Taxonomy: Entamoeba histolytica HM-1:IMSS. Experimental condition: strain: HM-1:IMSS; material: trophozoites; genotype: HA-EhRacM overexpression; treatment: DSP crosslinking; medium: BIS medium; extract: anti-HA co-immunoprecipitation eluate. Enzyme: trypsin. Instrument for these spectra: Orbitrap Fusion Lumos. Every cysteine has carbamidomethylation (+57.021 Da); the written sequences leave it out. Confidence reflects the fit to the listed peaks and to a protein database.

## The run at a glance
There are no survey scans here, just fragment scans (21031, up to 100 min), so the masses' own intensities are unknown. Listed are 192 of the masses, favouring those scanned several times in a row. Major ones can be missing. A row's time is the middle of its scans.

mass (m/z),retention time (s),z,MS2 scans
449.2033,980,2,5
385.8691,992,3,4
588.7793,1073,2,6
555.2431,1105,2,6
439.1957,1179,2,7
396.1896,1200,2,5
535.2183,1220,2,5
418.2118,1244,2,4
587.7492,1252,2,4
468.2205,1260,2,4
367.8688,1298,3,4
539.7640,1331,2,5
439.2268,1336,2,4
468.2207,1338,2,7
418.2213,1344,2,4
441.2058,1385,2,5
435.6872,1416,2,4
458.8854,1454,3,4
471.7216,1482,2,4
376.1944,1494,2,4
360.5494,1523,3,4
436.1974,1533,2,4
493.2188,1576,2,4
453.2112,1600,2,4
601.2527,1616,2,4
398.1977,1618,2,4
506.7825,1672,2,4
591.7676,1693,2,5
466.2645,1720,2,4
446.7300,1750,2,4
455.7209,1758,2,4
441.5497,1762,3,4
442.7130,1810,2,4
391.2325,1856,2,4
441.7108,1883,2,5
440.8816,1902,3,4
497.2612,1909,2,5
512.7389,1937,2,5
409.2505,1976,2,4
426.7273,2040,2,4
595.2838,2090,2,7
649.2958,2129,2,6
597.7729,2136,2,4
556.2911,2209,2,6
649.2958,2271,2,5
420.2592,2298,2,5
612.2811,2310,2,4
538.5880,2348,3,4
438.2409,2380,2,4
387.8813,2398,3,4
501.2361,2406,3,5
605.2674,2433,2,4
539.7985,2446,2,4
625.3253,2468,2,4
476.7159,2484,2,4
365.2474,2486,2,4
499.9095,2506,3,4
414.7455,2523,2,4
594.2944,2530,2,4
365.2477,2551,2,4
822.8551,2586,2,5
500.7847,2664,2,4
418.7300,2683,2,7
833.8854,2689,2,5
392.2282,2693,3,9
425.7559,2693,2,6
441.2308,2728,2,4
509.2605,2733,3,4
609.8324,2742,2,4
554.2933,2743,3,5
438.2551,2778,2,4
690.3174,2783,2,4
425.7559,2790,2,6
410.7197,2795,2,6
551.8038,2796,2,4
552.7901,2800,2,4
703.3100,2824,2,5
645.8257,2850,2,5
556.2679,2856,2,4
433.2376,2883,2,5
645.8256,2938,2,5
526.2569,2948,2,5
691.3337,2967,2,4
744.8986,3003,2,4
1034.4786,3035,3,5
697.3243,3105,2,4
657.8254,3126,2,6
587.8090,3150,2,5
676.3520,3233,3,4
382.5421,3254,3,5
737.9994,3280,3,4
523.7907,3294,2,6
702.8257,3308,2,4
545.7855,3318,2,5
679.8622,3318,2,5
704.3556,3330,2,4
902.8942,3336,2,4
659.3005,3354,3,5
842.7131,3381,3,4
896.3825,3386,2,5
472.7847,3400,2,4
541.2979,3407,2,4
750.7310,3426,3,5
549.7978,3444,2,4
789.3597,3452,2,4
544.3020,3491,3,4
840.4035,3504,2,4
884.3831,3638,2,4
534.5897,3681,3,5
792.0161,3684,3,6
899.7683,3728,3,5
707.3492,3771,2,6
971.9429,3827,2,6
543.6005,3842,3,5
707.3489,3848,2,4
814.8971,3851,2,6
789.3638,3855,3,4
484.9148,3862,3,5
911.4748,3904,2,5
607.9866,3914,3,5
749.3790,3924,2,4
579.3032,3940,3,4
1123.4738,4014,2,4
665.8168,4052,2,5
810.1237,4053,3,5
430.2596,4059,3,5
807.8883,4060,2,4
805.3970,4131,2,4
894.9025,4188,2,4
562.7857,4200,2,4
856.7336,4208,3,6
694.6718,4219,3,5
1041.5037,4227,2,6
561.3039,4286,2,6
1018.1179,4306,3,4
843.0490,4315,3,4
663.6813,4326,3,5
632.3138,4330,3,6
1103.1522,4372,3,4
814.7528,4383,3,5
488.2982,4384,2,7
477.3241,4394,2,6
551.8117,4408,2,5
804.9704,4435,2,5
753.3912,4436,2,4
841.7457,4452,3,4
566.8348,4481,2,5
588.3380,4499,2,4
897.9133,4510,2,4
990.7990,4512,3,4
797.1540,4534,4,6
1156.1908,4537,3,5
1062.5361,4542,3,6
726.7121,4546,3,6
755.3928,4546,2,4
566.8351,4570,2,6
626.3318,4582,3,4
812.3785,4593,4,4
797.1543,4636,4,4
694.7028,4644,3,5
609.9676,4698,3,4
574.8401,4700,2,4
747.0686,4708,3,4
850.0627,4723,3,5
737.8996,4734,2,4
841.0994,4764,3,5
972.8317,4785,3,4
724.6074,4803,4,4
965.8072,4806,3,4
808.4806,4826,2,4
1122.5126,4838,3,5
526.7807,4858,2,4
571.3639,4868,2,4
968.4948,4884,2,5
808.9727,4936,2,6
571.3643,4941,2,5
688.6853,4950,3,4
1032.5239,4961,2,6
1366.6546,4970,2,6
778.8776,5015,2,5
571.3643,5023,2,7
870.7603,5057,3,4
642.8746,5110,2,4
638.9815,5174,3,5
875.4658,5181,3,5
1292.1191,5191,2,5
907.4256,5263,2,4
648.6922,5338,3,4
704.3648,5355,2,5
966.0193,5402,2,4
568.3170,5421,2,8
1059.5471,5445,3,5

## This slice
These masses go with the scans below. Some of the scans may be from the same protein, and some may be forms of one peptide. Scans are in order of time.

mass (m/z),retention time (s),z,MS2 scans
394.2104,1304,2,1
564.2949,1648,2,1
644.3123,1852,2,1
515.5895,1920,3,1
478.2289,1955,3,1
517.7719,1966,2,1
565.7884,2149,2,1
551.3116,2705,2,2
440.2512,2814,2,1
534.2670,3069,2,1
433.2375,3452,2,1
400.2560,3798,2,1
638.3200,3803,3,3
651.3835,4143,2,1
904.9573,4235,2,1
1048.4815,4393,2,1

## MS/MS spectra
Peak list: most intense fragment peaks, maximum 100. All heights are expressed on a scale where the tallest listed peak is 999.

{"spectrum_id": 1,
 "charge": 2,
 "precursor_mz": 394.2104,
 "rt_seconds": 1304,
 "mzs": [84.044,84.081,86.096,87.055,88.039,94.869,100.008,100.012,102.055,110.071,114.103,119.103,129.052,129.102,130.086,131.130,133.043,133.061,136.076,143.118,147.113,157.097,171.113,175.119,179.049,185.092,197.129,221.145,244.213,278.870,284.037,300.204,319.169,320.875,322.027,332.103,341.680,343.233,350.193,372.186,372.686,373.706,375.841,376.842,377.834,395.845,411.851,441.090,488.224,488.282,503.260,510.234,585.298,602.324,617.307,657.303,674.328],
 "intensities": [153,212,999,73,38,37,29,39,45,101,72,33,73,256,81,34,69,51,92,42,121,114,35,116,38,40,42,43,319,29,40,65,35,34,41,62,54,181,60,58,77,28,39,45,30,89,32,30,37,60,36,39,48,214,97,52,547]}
Hits: {"LGNCPVK": "99%"}
Ions assigned:
| m/z | ion |
|---|---|
| 147.113 | y1 |
| 343.233 | y3 |
| 503.260 | y4 |
| 617.307 | y5 |
| 674.328 | y6 |
| 171.113 | b2 |
| 129.102 | y1-H2O |
| 130.086 | y1-NH3 |
| 657.303 | y6-NH3 |
| 143.118 | a2 |
| 332.103 | internal GNC |
| 84.081 | imm. K-NH3 |
| 86.096 | imm. L/I |
| 87.055 | imm. N |
| 133.043 | imm. C(cam) |

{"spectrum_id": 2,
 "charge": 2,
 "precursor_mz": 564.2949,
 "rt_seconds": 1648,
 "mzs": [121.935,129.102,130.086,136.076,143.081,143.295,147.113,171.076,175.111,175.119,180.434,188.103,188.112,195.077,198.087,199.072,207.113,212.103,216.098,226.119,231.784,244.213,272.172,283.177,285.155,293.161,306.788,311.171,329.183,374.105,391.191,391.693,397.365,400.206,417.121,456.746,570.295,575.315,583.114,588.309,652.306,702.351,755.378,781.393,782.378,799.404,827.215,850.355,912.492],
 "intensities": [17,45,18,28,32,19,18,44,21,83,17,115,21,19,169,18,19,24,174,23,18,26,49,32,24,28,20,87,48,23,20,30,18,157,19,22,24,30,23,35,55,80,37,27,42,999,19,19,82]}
Hits: {"NTLPNSQTPR": "99%"}
Ions assigned:
| m/z | ion |
|---|---|
| 175.119 | y1 |
| 272.172 | y2 |
| 588.309 | y5 |
| 702.351 | y6 |
| 799.404 | y7 |
| 400.206 | y7++ |
| 912.492 | y8 |
| 456.746 | y8++ |
| 216.098 | b2 |
| 329.183 | b3 |
| 755.378 | b7 |
| 570.295 | y5-H2O |
| 781.393 | y7-H2O |
| 782.378 | y7-NH3 |
| 391.693 | y7-NH3++ |
| 198.087 | b2-H2O |
| 199.072 | b2-NH3 |
| 311.171 | b3-H2O |
| 188.103 | a2 |
| 212.103 | internal PN |

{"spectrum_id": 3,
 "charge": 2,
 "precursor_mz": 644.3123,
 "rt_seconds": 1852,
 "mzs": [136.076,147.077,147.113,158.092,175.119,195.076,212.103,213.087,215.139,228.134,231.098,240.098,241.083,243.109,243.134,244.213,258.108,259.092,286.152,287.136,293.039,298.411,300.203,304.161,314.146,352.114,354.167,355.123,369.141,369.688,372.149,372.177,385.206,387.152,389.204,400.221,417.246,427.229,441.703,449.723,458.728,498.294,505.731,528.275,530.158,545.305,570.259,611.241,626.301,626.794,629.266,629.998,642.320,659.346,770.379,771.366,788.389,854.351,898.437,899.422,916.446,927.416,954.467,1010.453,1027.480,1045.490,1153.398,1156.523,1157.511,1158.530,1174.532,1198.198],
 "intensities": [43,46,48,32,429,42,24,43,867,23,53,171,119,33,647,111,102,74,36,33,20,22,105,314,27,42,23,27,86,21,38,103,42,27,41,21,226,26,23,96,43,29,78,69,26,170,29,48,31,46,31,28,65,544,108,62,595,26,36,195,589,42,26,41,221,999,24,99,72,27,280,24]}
Hits: {"LEEQENQIER": "99%"}
Ions assigned:
| m/z | ion |
|---|---|
| 175.119 | y1 |
| 304.161 | y2 |
| 417.246 | y3 |
| 545.305 | y4 |
| 659.346 | y5 |
| 788.389 | y6 |
| 916.446 | y7 |
| 458.728 | y7++ |
| 1045.490 | y8 |
| 1174.532 | y9 |
| 243.134 | b2 |
| 372.177 | b3 |
| 158.092 | y1-NH3 |
| 286.152 | y2-H2O |
| 287.136 | y2-NH3 |
| 400.221 | y3-NH3 |
| 528.275 | y4-NH3 |
| 642.320 | y5-NH3 |
| 770.379 | y6-H2O |
| 771.366 | y6-NH3 |
| 898.437 | y7-H2O |
| 899.422 | y7-NH3 |
| 449.723 | y7-H2O++ |
| 1027.480 | y8-H2O |
| 1156.523 | y9-H2O |
| 1157.511 | y9-NH3 |
| 354.167 | b3-H2O |
| 854.351 | b7-NH3 |
| 215.139 | a2 |
| 231.098 | internal EE-CO |
| 240.098 | internal EQ-H2O |
| 241.083 | internal EE-H2O |
| 243.109 | internal NQ |
| 258.108 | internal EQ |
| 259.092 | internal EE |
| 369.141 | internal EEQ-H2O |
| 372.149 | internal QEN |
| 387.152 | internal EEQ |

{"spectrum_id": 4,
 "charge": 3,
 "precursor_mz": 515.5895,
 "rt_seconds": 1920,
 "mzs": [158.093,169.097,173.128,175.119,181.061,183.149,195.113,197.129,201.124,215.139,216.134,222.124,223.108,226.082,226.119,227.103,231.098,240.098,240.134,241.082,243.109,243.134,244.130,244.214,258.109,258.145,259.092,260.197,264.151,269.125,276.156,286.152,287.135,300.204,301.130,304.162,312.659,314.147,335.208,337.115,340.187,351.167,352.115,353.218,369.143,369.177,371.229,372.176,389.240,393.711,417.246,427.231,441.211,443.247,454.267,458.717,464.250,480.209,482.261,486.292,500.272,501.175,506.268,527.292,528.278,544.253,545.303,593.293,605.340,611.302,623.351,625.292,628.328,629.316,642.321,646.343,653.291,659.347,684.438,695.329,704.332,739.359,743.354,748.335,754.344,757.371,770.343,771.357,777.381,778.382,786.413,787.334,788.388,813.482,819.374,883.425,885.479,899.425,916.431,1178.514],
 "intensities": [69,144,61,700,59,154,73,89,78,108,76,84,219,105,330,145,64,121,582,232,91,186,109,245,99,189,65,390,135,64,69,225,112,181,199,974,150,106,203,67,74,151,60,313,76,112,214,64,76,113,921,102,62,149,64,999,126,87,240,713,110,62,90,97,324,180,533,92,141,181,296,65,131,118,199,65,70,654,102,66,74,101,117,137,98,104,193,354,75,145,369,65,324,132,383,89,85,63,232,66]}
Against scan 3, the neutral mass is about 257.14 Da heavier. Shared peaks include that scan's y1, y2, y3, y4, y5 and y6. Moved by the same mass: that scan's b2 to 500.272 (b4 here), b3 to 629.316 (b5 here).
Hits: {"EKLEEQENQIER": "99%"}
Ions assigned:
| m/z | ion |
|---|---|
| 175.119 | y1 |
| 304.162 | y2 |
| 417.246 | y3 |
| 545.303 | y4 |
| 659.347 | y5 |
| 788.388 | y6 |
| 258.145 | b2 |
| 371.229 | b3 |
| 500.272 | b4 |
| 629.316 | b5 |
| 757.371 | b6 |
| 158.093 | y1-NH3 |
| 286.152 | y2-H2O |
| 287.135 | y2-NH3 |
| 527.292 | y4-H2O |
| 528.278 | y4-NH3 |
| 264.151 | y4-H2O++ |
| 642.321 | y5-NH3 |
| 771.357 | y6-NH3 |
| 899.425 | y7-NH3 |
| 240.134 | b2-H2O |
| 353.218 | b3-H2O |
| 482.261 | b4-H2O |
| 611.302 | b5-H2O |
| 739.359 | b6-H2O |
| 215.139 | internal LE-CO |
| 231.098 | internal EE-CO |
| 240.098 | internal EQ-H2O |
| 241.082 | internal EE-H2O |
| 243.109 | internal NQ |
| 243.134 | internal LE |
| 258.109 | internal EQ |
| 259.092 | internal EE |
| 372.176 | internal LEE |
Further peaks fit a co-eluting peptide: GSVYHPEIK [z=2] - b3 244.130, y2 260.197, y3 389.240, y4 486.292, b5 544.253, y5 623.351, b7 770.343, y6 786.413, b8 883.425, y7 885.479

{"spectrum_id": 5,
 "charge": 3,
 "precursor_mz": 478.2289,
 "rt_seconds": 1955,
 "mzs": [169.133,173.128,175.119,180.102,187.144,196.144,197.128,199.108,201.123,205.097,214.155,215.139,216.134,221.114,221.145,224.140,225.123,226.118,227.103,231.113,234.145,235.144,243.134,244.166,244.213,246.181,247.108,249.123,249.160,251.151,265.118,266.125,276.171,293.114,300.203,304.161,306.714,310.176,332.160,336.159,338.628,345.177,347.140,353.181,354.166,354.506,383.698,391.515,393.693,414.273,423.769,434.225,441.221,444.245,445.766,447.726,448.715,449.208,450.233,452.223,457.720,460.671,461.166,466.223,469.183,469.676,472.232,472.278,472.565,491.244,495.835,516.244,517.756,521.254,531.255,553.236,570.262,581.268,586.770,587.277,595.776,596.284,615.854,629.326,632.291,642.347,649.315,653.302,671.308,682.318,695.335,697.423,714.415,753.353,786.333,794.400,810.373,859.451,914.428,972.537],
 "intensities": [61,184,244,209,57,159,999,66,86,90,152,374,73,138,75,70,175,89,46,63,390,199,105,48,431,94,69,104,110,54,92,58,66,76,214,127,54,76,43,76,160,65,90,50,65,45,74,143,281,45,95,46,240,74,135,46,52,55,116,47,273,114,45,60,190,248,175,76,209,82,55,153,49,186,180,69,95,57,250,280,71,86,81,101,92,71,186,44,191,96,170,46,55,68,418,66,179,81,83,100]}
Hits: {"ELEFKDTEHER": "99%"}
Ions assigned:
| m/z | ion |
|---|---|
| 175.119 | y1 |
| 304.161 | y2 |
| 441.221 | y3 |
| 221.114 | y3++ |
| 570.262 | y4 |
| 671.308 | y5 |
| 336.159 | y5++ |
| 786.333 | y6 |
| 914.428 | y7 |
| 457.720 | y7++ |
| 531.255 | y8++ |
| 354.506 | y8+++ |
| 595.776 | y9++ |
| 243.134 | b2 |
| 553.236 | y4-NH3 |
| 653.302 | y5-H2O |
| 448.715 | y7-H2O++ |
| 449.208 | y7-NH3++ |
| 586.770 | y9-H2O++ |
| 225.123 | b2-H2O |
| 354.166 | b3-H2O |
| 629.326 | b5-H2O |
| 215.139 | a2 |
| 472.232 | precursor-H2O+++ |
| 345.177 | internal KDT |
| 472.565 | precursor-H2O+++ isotope |
| 587.277 | y9-H2O++ isotope |
| 596.284 | y9++ isotope |

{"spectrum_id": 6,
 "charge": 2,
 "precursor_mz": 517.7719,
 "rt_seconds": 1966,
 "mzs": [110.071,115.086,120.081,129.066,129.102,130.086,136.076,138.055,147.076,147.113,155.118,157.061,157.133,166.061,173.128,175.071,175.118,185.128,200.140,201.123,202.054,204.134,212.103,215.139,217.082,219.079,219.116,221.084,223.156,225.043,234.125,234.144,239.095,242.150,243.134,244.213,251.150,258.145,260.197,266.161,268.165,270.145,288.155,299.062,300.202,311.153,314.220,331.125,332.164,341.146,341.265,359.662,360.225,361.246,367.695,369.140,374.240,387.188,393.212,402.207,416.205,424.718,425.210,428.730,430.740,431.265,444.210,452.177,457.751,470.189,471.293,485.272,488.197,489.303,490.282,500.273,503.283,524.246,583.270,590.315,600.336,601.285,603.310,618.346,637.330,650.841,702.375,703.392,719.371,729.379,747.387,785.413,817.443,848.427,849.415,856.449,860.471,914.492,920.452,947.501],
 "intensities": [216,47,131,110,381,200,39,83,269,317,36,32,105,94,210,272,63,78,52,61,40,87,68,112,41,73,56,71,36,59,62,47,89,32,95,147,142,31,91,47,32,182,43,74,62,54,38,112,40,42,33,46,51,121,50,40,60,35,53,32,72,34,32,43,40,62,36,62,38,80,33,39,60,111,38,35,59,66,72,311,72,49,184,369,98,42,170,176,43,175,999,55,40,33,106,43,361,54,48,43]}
Hits: {"SSIEEQTIK": "99%"}
Ions assigned:
| m/z | ion |
|---|---|
| 147.113 | y1 |
| 260.197 | y2 |
| 361.246 | y3 |
| 489.303 | y4 |
| 618.346 | y5 |
| 747.387 | y6 |
| 860.471 | y7 |
| 430.740 | y7++ |
| 947.501 | y8 |
| 175.071 | b2 |
| 288.155 | b3 |
| 129.102 | y1-H2O |
| 130.086 | y1-NH3 |
| 471.293 | y4-H2O |
| 600.336 | y5-H2O |
| 729.379 | y6-H2O |
| 157.061 | b2-H2O |
| 270.145 | b3-H2O |
| 147.076 | a2 |
| 488.197 | internal EEQT |
Further peaks fit a co-eluting peptide: IAM(ox)VGDAGVGK [z=2] - b2 185.128, y2 204.134, b3 332.164, y4 360.225, y7 603.310, y8 702.375, y9 849.415, y10 920.452

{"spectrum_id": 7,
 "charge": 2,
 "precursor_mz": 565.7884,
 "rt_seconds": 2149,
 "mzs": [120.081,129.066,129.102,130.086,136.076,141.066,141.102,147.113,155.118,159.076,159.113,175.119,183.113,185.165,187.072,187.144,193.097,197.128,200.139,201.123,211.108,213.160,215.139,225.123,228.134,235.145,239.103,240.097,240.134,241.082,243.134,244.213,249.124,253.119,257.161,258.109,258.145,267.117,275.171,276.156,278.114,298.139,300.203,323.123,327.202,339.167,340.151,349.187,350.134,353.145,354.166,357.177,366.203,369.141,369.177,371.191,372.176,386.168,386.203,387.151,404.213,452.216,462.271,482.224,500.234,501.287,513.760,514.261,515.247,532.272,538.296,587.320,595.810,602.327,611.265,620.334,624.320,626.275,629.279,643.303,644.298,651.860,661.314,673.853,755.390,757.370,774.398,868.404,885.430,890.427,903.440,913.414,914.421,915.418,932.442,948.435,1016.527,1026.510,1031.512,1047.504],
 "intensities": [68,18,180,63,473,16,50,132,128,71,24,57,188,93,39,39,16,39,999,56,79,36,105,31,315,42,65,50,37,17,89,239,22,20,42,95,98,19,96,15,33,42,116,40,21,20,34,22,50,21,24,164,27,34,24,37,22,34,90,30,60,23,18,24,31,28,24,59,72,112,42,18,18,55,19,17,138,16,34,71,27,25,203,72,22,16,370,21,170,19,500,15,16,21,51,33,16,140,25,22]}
Hits: {"NLELEQEQK": "99%"}
Ions assigned:
| m/z | ion |
|---|---|
| 147.113 | y1 |
| 275.171 | y2 |
| 404.213 | y3 |
| 532.272 | y4 |
| 661.314 | y5 |
| 774.398 | y6 |
| 903.440 | y7 |
| 1016.527 | y8 |
| 228.134 | b2 |
| 357.177 | b3 |
| 129.102 | y1-H2O |
| 130.086 | y1-NH3 |
| 257.161 | y2-H2O |
| 258.145 | y2-NH3 |
| 386.203 | y3-H2O |
| 514.261 | y4-H2O |
| 515.247 | y4-NH3 |
| 643.303 | y5-H2O |
| 757.370 | y6-NH3 |
| 885.430 | y7-H2O |
| 211.108 | b2-NH3 |
| 339.167 | b3-H2O |
| 340.151 | b3-NH3 |
| 200.139 | a2 |
| 215.139 | internal LE-CO |
| 225.123 | internal LE-H2O |
| 240.097 | internal EQ-H2O |
| 243.134 | internal LE |
| 258.109 | internal EQ |
| 354.166 | internal ELE-H2O |
| 369.141 | internal EQE-H2O |
| 371.191 | internal LEQ |
| 372.176 | internal ELE |
| 386.168 | internal QEQ |
| 387.151 | internal EQE |
| 500.234 | internal ELEQ |

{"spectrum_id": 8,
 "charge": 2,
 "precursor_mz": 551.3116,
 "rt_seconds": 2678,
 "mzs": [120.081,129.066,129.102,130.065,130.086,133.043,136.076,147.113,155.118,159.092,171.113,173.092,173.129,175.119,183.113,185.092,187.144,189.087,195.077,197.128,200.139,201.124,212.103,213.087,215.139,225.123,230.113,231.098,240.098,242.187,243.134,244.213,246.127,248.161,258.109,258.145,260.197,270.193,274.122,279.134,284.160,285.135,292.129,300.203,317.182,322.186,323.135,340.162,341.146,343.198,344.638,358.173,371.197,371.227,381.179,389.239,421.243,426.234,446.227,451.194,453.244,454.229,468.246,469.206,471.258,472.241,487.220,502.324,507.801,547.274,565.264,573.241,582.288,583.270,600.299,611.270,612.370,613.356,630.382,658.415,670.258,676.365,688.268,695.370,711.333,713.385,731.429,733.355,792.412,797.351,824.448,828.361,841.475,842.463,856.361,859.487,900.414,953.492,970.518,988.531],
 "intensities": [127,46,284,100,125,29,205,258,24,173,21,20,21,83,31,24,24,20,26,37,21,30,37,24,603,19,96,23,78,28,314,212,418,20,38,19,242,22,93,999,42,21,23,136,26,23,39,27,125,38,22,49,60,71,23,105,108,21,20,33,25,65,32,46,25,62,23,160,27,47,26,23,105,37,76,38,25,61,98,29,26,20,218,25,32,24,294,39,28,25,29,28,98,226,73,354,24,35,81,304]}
Hits: {"IEQTQLELK": "99%"}
Ions assigned:
| m/z | ion |
|---|---|
| 147.113 | y1 |
| 260.197 | y2 |
| 389.239 | y3 |
| 502.324 | y4 |
| 630.382 | y5 |
| 731.429 | y6 |
| 859.487 | y7 |
| 988.531 | y8 |
| 243.134 | b2 |
| 472.241 | b4 |
| 600.299 | b5 |
| 713.385 | b6 |
| 129.102 | y1-H2O |
| 130.086 | y1-NH3 |
| 242.187 | y2-H2O |
| 371.227 | y3-H2O |
| 612.370 | y5-H2O |
| 613.356 | y5-NH3 |
| 841.475 | y7-H2O |
| 842.463 | y7-NH3 |
| 421.243 | y7-H2O++ |
| 970.518 | y8-H2O |
| 225.123 | b2-H2O |
| 454.229 | b4-H2O |
| 582.288 | b5-H2O |
| 583.270 | b5-NH3 |
| 695.370 | b6-H2O |
| 215.139 | a2 |
| 343.198 | a3 |
| 212.103 | internal QT-H2O |
| 230.113 | internal QT |
| 240.098 | internal EQ-H2O |
| 258.109 | internal EQ |
| 340.162 | internal QTQ-H2O |
| 358.173 | internal QTQ |
| 471.258 | internal QTQL |

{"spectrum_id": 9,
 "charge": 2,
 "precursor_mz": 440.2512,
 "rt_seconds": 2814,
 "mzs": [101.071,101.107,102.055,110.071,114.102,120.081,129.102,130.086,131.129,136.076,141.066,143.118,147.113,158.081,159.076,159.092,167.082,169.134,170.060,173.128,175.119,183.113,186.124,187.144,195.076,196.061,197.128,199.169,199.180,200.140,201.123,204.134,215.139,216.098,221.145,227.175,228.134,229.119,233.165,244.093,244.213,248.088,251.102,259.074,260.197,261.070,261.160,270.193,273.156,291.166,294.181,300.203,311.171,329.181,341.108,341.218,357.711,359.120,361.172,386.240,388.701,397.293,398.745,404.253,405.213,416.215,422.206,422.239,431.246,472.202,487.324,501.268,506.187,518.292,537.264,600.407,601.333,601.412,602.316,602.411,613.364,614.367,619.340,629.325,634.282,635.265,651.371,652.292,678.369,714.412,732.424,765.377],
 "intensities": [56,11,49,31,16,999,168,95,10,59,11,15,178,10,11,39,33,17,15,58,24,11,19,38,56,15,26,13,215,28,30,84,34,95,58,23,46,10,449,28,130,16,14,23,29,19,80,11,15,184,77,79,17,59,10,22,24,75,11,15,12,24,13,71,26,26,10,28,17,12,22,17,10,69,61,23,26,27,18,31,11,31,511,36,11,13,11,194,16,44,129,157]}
Hits: {"FLTNLSGK": "99%"}
Ions assigned:
| m/z | ion |
|---|---|
| 147.113 | y1 |
| 204.134 | y2 |
| 291.166 | y3 |
| 404.253 | y4 |
| 518.292 | y5 |
| 619.340 | y6 |
| 732.424 | y7 |
| 261.160 | b2 |
| 129.102 | y1-H2O |
| 130.086 | y1-NH3 |
| 186.124 | y2-H2O |
| 273.156 | y3-H2O |
| 386.240 | y4-H2O |
| 501.268 | y5-NH3 |
| 601.333 | y6-H2O |
| 602.316 | y6-NH3 |
| 714.412 | y7-H2O |
| 357.711 | y7-H2O++ |
| 233.165 | a2 |
| 431.246 | precursor-H2O++ |
| 173.128 | internal LS-CO |
| 183.113 | internal LS-H2O |
| 187.144 | internal LT-CO |
| 197.128 | internal LT-H2O |
| 200.140 | internal NL-CO |
| 201.123 | internal LS |
| 215.139 | internal LT |
| 216.098 | internal TN |
| 228.134 | internal NL |
| 311.171 | internal LTN-H2O |
| 329.181 | internal LTN |
| 416.215 | internal TNLS |
| 101.107 | imm. K |
| 120.081 | imm. F |

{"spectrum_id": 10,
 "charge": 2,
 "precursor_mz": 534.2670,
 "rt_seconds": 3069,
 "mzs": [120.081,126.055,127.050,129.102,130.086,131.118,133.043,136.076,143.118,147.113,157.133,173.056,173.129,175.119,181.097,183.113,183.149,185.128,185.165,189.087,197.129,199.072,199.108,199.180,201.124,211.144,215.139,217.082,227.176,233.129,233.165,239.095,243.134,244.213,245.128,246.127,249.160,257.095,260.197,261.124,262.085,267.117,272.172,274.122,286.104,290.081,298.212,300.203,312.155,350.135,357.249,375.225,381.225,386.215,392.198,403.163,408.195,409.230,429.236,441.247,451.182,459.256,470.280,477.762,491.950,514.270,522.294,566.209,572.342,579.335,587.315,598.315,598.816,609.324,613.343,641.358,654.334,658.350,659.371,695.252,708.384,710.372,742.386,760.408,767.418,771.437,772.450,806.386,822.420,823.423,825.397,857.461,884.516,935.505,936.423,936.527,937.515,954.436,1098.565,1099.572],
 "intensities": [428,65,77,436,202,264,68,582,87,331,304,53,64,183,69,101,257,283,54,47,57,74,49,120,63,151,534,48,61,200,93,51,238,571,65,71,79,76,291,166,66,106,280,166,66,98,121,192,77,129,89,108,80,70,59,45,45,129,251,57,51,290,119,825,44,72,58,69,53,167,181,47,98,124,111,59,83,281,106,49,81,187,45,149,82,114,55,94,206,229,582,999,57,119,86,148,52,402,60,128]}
Hits: {"IEDTSFDLK": "99%"}
Ions assigned:
| m/z | ion |
|---|---|
| 147.113 | y1 |
| 260.197 | y2 |
| 375.225 | y3 |
| 522.294 | y4 |
| 609.324 | y5 |
| 710.372 | y6 |
| 825.397 | y7 |
| 954.436 | y8 |
| 243.134 | b2 |
| 129.102 | y1-H2O |
| 130.086 | y1-NH3 |
| 936.423 | y8-H2O |
| 215.139 | a2 |
| 350.135 | internal SFD |
| 451.182 | internal DTSF |
| 120.081 | imm. F |
Further peaks fit a co-eluting peptide: LCEPYLNEGIHPR [z=3] - y1 175.119, y2 272.172, b2 274.122, b3 403.163, y3 409.230, y5 579.335, y7 822.420, y8 935.505, y9 1098.565

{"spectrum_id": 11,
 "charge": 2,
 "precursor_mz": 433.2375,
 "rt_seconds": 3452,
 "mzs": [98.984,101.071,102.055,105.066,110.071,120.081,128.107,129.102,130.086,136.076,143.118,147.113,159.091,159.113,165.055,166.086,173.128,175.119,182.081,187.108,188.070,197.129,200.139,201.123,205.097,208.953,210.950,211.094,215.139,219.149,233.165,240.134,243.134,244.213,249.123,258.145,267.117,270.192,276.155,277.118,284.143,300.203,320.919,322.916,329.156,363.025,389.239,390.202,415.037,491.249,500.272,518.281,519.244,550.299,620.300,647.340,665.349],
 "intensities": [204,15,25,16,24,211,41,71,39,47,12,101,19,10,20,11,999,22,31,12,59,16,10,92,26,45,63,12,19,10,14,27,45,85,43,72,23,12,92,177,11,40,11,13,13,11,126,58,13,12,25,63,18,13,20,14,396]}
Hits: {"SIFELEK": "95%"}
Ions assigned:
| m/z | ion |
|---|---|
| 147.113 | y1 |
| 276.155 | y2 |
| 389.239 | y3 |
| 518.281 | y4 |
| 665.349 | y5 |
| 201.123 | b2 |
| 129.102 | y1-H2O |
| 130.086 | y1-NH3 |
| 258.145 | y2-H2O |
| 500.272 | y4-H2O |
| 647.340 | y5-H2O |
| 173.128 | a2 |
| 215.139 | internal EL-CO |
| 243.134 | internal EL |
| 249.123 | internal FE-CO |
| 277.118 | internal FE |
| 390.202 | internal IFE |
| 519.244 | internal FELE |
| 102.055 | imm. E |
| 120.081 | imm. F |

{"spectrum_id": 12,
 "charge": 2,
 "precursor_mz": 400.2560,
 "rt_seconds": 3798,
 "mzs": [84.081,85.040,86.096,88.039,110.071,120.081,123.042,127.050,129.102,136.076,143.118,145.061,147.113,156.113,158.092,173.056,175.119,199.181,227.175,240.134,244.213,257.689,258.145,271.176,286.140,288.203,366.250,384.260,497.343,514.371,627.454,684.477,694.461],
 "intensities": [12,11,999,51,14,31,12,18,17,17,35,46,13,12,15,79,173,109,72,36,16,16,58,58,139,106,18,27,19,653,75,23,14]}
Hits: {"DGLILIR": "98%"}
Ions assigned:
| m/z | ion |
|---|---|
| 175.119 | y1 |
| 288.203 | y2 |
| 514.371 | y4 |
| 257.689 | y4++ |
| 627.454 | y5 |
| 684.477 | y6 |
| 173.056 | b2 |
| 286.140 | b3 |
| 158.092 | y1-NH3 |
| 271.176 | y2-NH3 |
| 384.260 | y3-NH3 |
| 497.343 | y4-NH3 |
| 88.039 | a1 |
| 145.061 | a2 |
| 258.145 | a3 |
| 199.181 | internal LI-CO |
| 227.175 | internal LI |
| 86.096 | imm. L/I |

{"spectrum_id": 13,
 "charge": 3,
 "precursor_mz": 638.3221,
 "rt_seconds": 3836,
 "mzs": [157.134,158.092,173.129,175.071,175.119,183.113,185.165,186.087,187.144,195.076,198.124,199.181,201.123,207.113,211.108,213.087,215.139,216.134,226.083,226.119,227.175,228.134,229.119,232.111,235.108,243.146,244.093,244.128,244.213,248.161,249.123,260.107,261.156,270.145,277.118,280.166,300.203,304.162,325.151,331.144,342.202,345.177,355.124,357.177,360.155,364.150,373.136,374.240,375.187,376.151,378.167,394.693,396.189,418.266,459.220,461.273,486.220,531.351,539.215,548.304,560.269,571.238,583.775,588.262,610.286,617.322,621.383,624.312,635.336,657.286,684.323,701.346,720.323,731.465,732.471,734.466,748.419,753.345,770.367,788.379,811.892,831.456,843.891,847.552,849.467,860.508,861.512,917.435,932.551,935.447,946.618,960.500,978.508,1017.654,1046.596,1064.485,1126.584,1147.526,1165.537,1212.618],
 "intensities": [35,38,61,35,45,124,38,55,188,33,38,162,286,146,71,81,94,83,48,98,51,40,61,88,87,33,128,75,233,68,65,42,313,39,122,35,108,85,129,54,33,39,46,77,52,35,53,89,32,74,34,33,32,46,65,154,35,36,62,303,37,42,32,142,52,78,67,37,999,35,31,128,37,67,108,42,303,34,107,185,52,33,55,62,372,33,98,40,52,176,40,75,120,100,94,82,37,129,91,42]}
Hits: {"SKENELSFETLSSSLNK": "99%"}
Ions assigned:
| m/z | ion |
|---|---|
| 261.156 | y2 |
| 374.240 | y3 |
| 461.273 | y4 |
| 548.304 | y5 |
| 635.336 | y6 |
| 748.419 | y7 |
| 849.467 | y8 |
| 978.508 | y9 |
| 1212.618 | y11 |
| 216.134 | b2 |
| 345.177 | b3 |
| 459.220 | b4 |
| 588.262 | b5 |
| 701.346 | b6 |
| 788.379 | b7 |
| 394.693 | b7++ |
| 935.447 | b8 |
| 1064.485 | b9 |
| 1165.537 | b10 |
| 770.367 | b14++ |
| 243.146 | y2-H2O |
| 244.128 | y2-NH3 |
| 617.322 | y6-H2O |
| 831.456 | y8-H2O |
| 960.500 | y9-H2O |
| 198.124 | b2-H2O |
| 571.238 | b5-NH3 |
| 684.323 | b6-NH3 |
| 917.435 | b8-H2O |
| 1147.526 | b10-H2O |
| 560.269 | a5 |
| 173.129 | internal LS-CO |
| 175.071 | internal SS |
| 183.113 | internal LS-H2O |
| 187.144 | internal TL-CO |
| 201.123 | internal LS |
| 207.113 | internal SF-CO |
| 215.139 | internal TL |
| 226.083 | internal EN-H2O |
| 228.134 | internal LN |
| 235.108 | internal SF |
| 244.093 | internal EN |
| 249.123 | internal FE-CO |
| 277.118 | internal FE |
| 355.124 | internal ENE-H2O |
| 357.177 | internal NEL |
| 360.155 | internal FET-H2O |
| 364.150 | internal SFE |
| 373.136 | internal ENE |
| 375.187 | internal LSSS |
| 378.167 | internal FET |
| 486.220 | internal ENEL |
Further peaks fit a co-eluting peptide: CVAVLLPHVIR [z=2] - y1 175.119, b2 260.107, b3 331.144, y5 621.383, y6 734.466, y7 847.552, y8 946.618, y9 1017.654

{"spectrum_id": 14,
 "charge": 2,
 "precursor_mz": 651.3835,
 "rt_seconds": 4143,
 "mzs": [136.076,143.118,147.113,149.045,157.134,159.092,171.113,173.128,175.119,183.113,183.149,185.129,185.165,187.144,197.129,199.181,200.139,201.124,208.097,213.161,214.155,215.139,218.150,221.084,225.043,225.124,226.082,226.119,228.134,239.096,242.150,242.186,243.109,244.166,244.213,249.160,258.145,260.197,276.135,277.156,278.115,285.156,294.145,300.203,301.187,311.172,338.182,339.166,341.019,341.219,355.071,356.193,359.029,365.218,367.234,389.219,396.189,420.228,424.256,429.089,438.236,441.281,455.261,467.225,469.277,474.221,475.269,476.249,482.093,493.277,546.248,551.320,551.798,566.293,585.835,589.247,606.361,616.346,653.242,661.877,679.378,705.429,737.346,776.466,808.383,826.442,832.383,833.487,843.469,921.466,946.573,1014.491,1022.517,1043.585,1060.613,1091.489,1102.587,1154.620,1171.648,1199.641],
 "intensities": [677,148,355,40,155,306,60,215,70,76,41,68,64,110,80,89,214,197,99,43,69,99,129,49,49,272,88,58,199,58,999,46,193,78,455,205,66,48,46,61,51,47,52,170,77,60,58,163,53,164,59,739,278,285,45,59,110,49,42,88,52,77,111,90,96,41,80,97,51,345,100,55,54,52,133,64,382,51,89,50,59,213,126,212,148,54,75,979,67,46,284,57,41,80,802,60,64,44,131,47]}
Hits: {"IQNLGAVIQFAK": "99%"}
Ions assigned:
| m/z | ion |
|---|---|
| 147.113 | y1 |
| 218.150 | y2 |
| 365.218 | y3 |
| 493.277 | y4 |
| 606.361 | y5 |
| 705.429 | y6 |
| 776.466 | y7 |
| 833.487 | y8 |
| 946.573 | y9 |
| 1060.613 | y10 |
| 242.150 | b2 |
| 356.193 | b3 |
| 469.277 | b4 |
| 200.139 | y2-H2O |
| 201.124 | y2-NH3 |
| 475.269 | y4-H2O |
| 476.249 | y4-NH3 |
| 1043.585 | y10-NH3 |
| 1171.648 | y11-NH3 |
| 225.124 | b2-NH3 |
| 338.182 | b3-H2O |
| 339.166 | b3-NH3 |
| 679.378 | b7-NH3 |
| 214.155 | a2 |
| 441.281 | a4 |
| 143.118 | internal LG-CO |
| 171.113 | internal LG |
| 185.165 | internal VI-CO |
| 213.161 | internal VI |
| 228.134 | internal NL |
| 243.109 | internal QN |
| 276.135 | internal QF |
| 285.156 | internal NLG |
| 341.219 | internal VIQ |
| 389.219 | internal IQF |

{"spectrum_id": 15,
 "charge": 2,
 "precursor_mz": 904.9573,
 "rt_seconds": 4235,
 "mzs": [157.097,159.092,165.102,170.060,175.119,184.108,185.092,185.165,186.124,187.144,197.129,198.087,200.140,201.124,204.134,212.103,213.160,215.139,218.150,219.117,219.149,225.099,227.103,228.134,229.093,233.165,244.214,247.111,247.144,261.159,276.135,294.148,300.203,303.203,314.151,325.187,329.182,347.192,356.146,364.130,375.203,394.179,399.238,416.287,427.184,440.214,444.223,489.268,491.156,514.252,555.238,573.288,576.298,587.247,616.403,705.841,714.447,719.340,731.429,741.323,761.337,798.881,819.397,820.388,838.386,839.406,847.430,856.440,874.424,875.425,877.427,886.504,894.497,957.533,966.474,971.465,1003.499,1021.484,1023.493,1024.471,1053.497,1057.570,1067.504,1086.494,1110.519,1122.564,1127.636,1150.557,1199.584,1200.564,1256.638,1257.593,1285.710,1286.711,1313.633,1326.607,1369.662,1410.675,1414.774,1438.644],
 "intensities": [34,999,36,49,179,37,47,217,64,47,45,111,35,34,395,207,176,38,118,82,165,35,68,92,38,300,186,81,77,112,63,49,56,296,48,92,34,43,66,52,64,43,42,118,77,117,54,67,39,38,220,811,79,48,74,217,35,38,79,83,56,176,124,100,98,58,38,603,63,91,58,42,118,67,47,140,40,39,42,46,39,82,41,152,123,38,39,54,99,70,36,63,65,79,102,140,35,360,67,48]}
Hits: {"IVWPNLDDPSVPEEAK": "99%"}
Ions assigned:
| m/z | ion |
|---|---|
| 218.150 | y2 |
| 347.192 | y3 |
| 573.288 | y5 |
| 856.440 | y8 |
| 971.465 | y9 |
| 1086.494 | y10 |
| 1199.584 | y11 |
| 1313.633 | y12 |
| 1410.675 | y13 |
| 705.841 | y13++ |
| 798.881 | y14++ |
| 213.160 | b2 |
| 399.238 | b3 |
| 200.140 | y2-H2O |
| 201.124 | y2-NH3 |
| 329.182 | y3-H2O |
| 185.165 | a2 |
| 325.187 | internal PNL |
| 356.146 | internal PEE |
| 427.184 | internal PEEA |
| 440.214 | internal PNLD |
| 555.238 | internal PNLDD |
| 159.092 | imm. W |

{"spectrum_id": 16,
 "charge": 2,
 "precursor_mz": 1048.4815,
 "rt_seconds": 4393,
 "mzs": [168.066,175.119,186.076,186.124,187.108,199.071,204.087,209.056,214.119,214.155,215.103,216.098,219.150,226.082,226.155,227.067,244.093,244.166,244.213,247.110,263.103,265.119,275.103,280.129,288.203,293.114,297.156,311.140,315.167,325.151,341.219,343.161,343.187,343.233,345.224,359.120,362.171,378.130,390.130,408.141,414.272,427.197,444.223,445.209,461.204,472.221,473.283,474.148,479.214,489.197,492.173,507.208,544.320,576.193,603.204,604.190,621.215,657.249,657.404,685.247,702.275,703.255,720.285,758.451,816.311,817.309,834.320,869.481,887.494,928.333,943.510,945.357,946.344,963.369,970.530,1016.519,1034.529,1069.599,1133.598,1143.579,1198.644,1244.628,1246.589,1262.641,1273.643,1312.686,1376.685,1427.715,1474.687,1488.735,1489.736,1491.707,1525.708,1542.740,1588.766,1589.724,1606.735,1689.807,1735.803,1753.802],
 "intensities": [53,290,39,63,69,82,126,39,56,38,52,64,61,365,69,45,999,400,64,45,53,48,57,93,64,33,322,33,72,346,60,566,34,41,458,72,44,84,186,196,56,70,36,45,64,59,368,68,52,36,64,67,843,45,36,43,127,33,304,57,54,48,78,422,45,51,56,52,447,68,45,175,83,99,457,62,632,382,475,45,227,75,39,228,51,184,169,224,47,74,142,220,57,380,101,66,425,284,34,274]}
Hits: {"ENVFDDNEVM(ox)ETIAQGIR": "99%"}
Ions assigned:
| m/z | ion |
|---|---|
| 175.119 | y1 |
| 288.203 | y2 |
| 345.224 | y3 |
| 473.283 | y4 |
| 544.320 | y5 |
| 657.404 | y6 |
| 758.451 | y7 |
| 887.494 | y8 |
| 1034.529 | y9 |
| 1133.598 | y10 |
| 1262.641 | y11 |
| 1376.685 | y12 |
| 1491.707 | y13 |
| 1606.735 | y14 |
| 1753.802 | y15 |
| 244.093 | b2 |
| 343.161 | b3 |
| 720.285 | b6 |
| 834.320 | b7 |
| 963.369 | b8 |
| 869.481 | y8-H2O |
| 970.530 | y9-CH4SO |
| 1016.519 | y9-H2O |
| 1069.599 | y10-CH4SO |
| 1198.644 | y11-CH4SO |
| 1244.628 | y11-H2O |
| 1312.686 | y12-CH4SO |
| 1427.715 | y13-CH4SO |
| 1474.687 | y13-NH3 |
| 1542.740 | y14-CH4SO |
| 1589.724 | y14-NH3 |
| 1689.807 | y15-CH4SO |
| 1735.803 | y15-H2O |
| 226.082 | b2-H2O |
| 227.067 | b2-NH3 |
| 325.151 | b3-H2O |
| 472.221 | b4-H2O |
| 702.275 | b6-H2O |
| 703.255 | b6-NH3 |
| 816.311 | b7-H2O |
| 945.357 | b8-H2O |
| 946.344 | b8-NH3 |
| 216.098 | a2 |
| 315.167 | a3 |
| 186.124 | internal NV-CO |
| 214.119 | internal NV |
| 247.110 | internal VM(ox) |
| 263.103 | internal FD |
| 359.120 | internal DNE |
| 362.171 | internal VFD |
| 378.130 | internal FDD |
| 474.148 | internal DDNE |
| 492.173 | internal FDDN |
Further peaks fit a co-eluting peptide: EYDVVSQCDGQWLVAVPK [z=2] - y2 244.166, b2 293.114, y3 343.233, b3 408.141, y4 414.272, b4 507.208

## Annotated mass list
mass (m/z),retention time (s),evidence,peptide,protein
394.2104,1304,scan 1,LGNCPVK,"Cortexillin, putative (C4M741)"
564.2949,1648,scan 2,NTLPNSQTPR,"Cortexillin, putative (C4M741)"
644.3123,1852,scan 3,LEEQENQIER,"Cortexillin, putative (C4M741)"
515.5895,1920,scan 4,EKLEEQENQIER,"Cortexillin, putative (C4M741)"
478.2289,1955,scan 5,ELEFKDTEHER,"Cortexillin, putative (C4M741)"
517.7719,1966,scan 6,SSIEEQTIK,"Cortexillin, putative (C4M741)"
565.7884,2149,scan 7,NLELEQEQK,"Cortexillin, putative (C4M741)"
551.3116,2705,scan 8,IEQTQLELK,"Cortexillin, putative (C4M741)"
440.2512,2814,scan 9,FLTNLSGK,"Cortexillin, putative (C4M741)"
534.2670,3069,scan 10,IEDTSFDLK,"Cortexillin, putative (C4M741)"
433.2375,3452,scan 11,SIFELEK,"Cortexillin, putative (C4M741)"
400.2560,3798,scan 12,DGLILIR,"Cortexillin, putative (C4M741)"
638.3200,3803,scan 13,SKENELSFETLSSSLNK,"Cortexillin, putative (C4M741)"
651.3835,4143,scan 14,IQNLGAVIQFAK,"Cortexillin, putative (C4M741)"
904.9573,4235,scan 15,IVWPNLDDPSVPEEAK,"Cortexillin, putative (C4M741)"
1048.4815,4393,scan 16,ENVFDDNEVM(ox)ETIAQGIR,"Cortexillin, putative (C4M741)"

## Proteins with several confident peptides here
- Scans 1, 2, 3, 4, 5, 6, 7, 8, 9, 10, 11, 12, 13, 14, 15 and 16: 16 peptides of Cortexillin, putative (EHI_191900, C4M741). These scans cover residues 47-61, 77-88, 122-128, 142-150, 227-244, 274-289, 356-365, 409-417, 422-433, 461-467, 479-496, 522-532 and 534-550 of its 753 residues.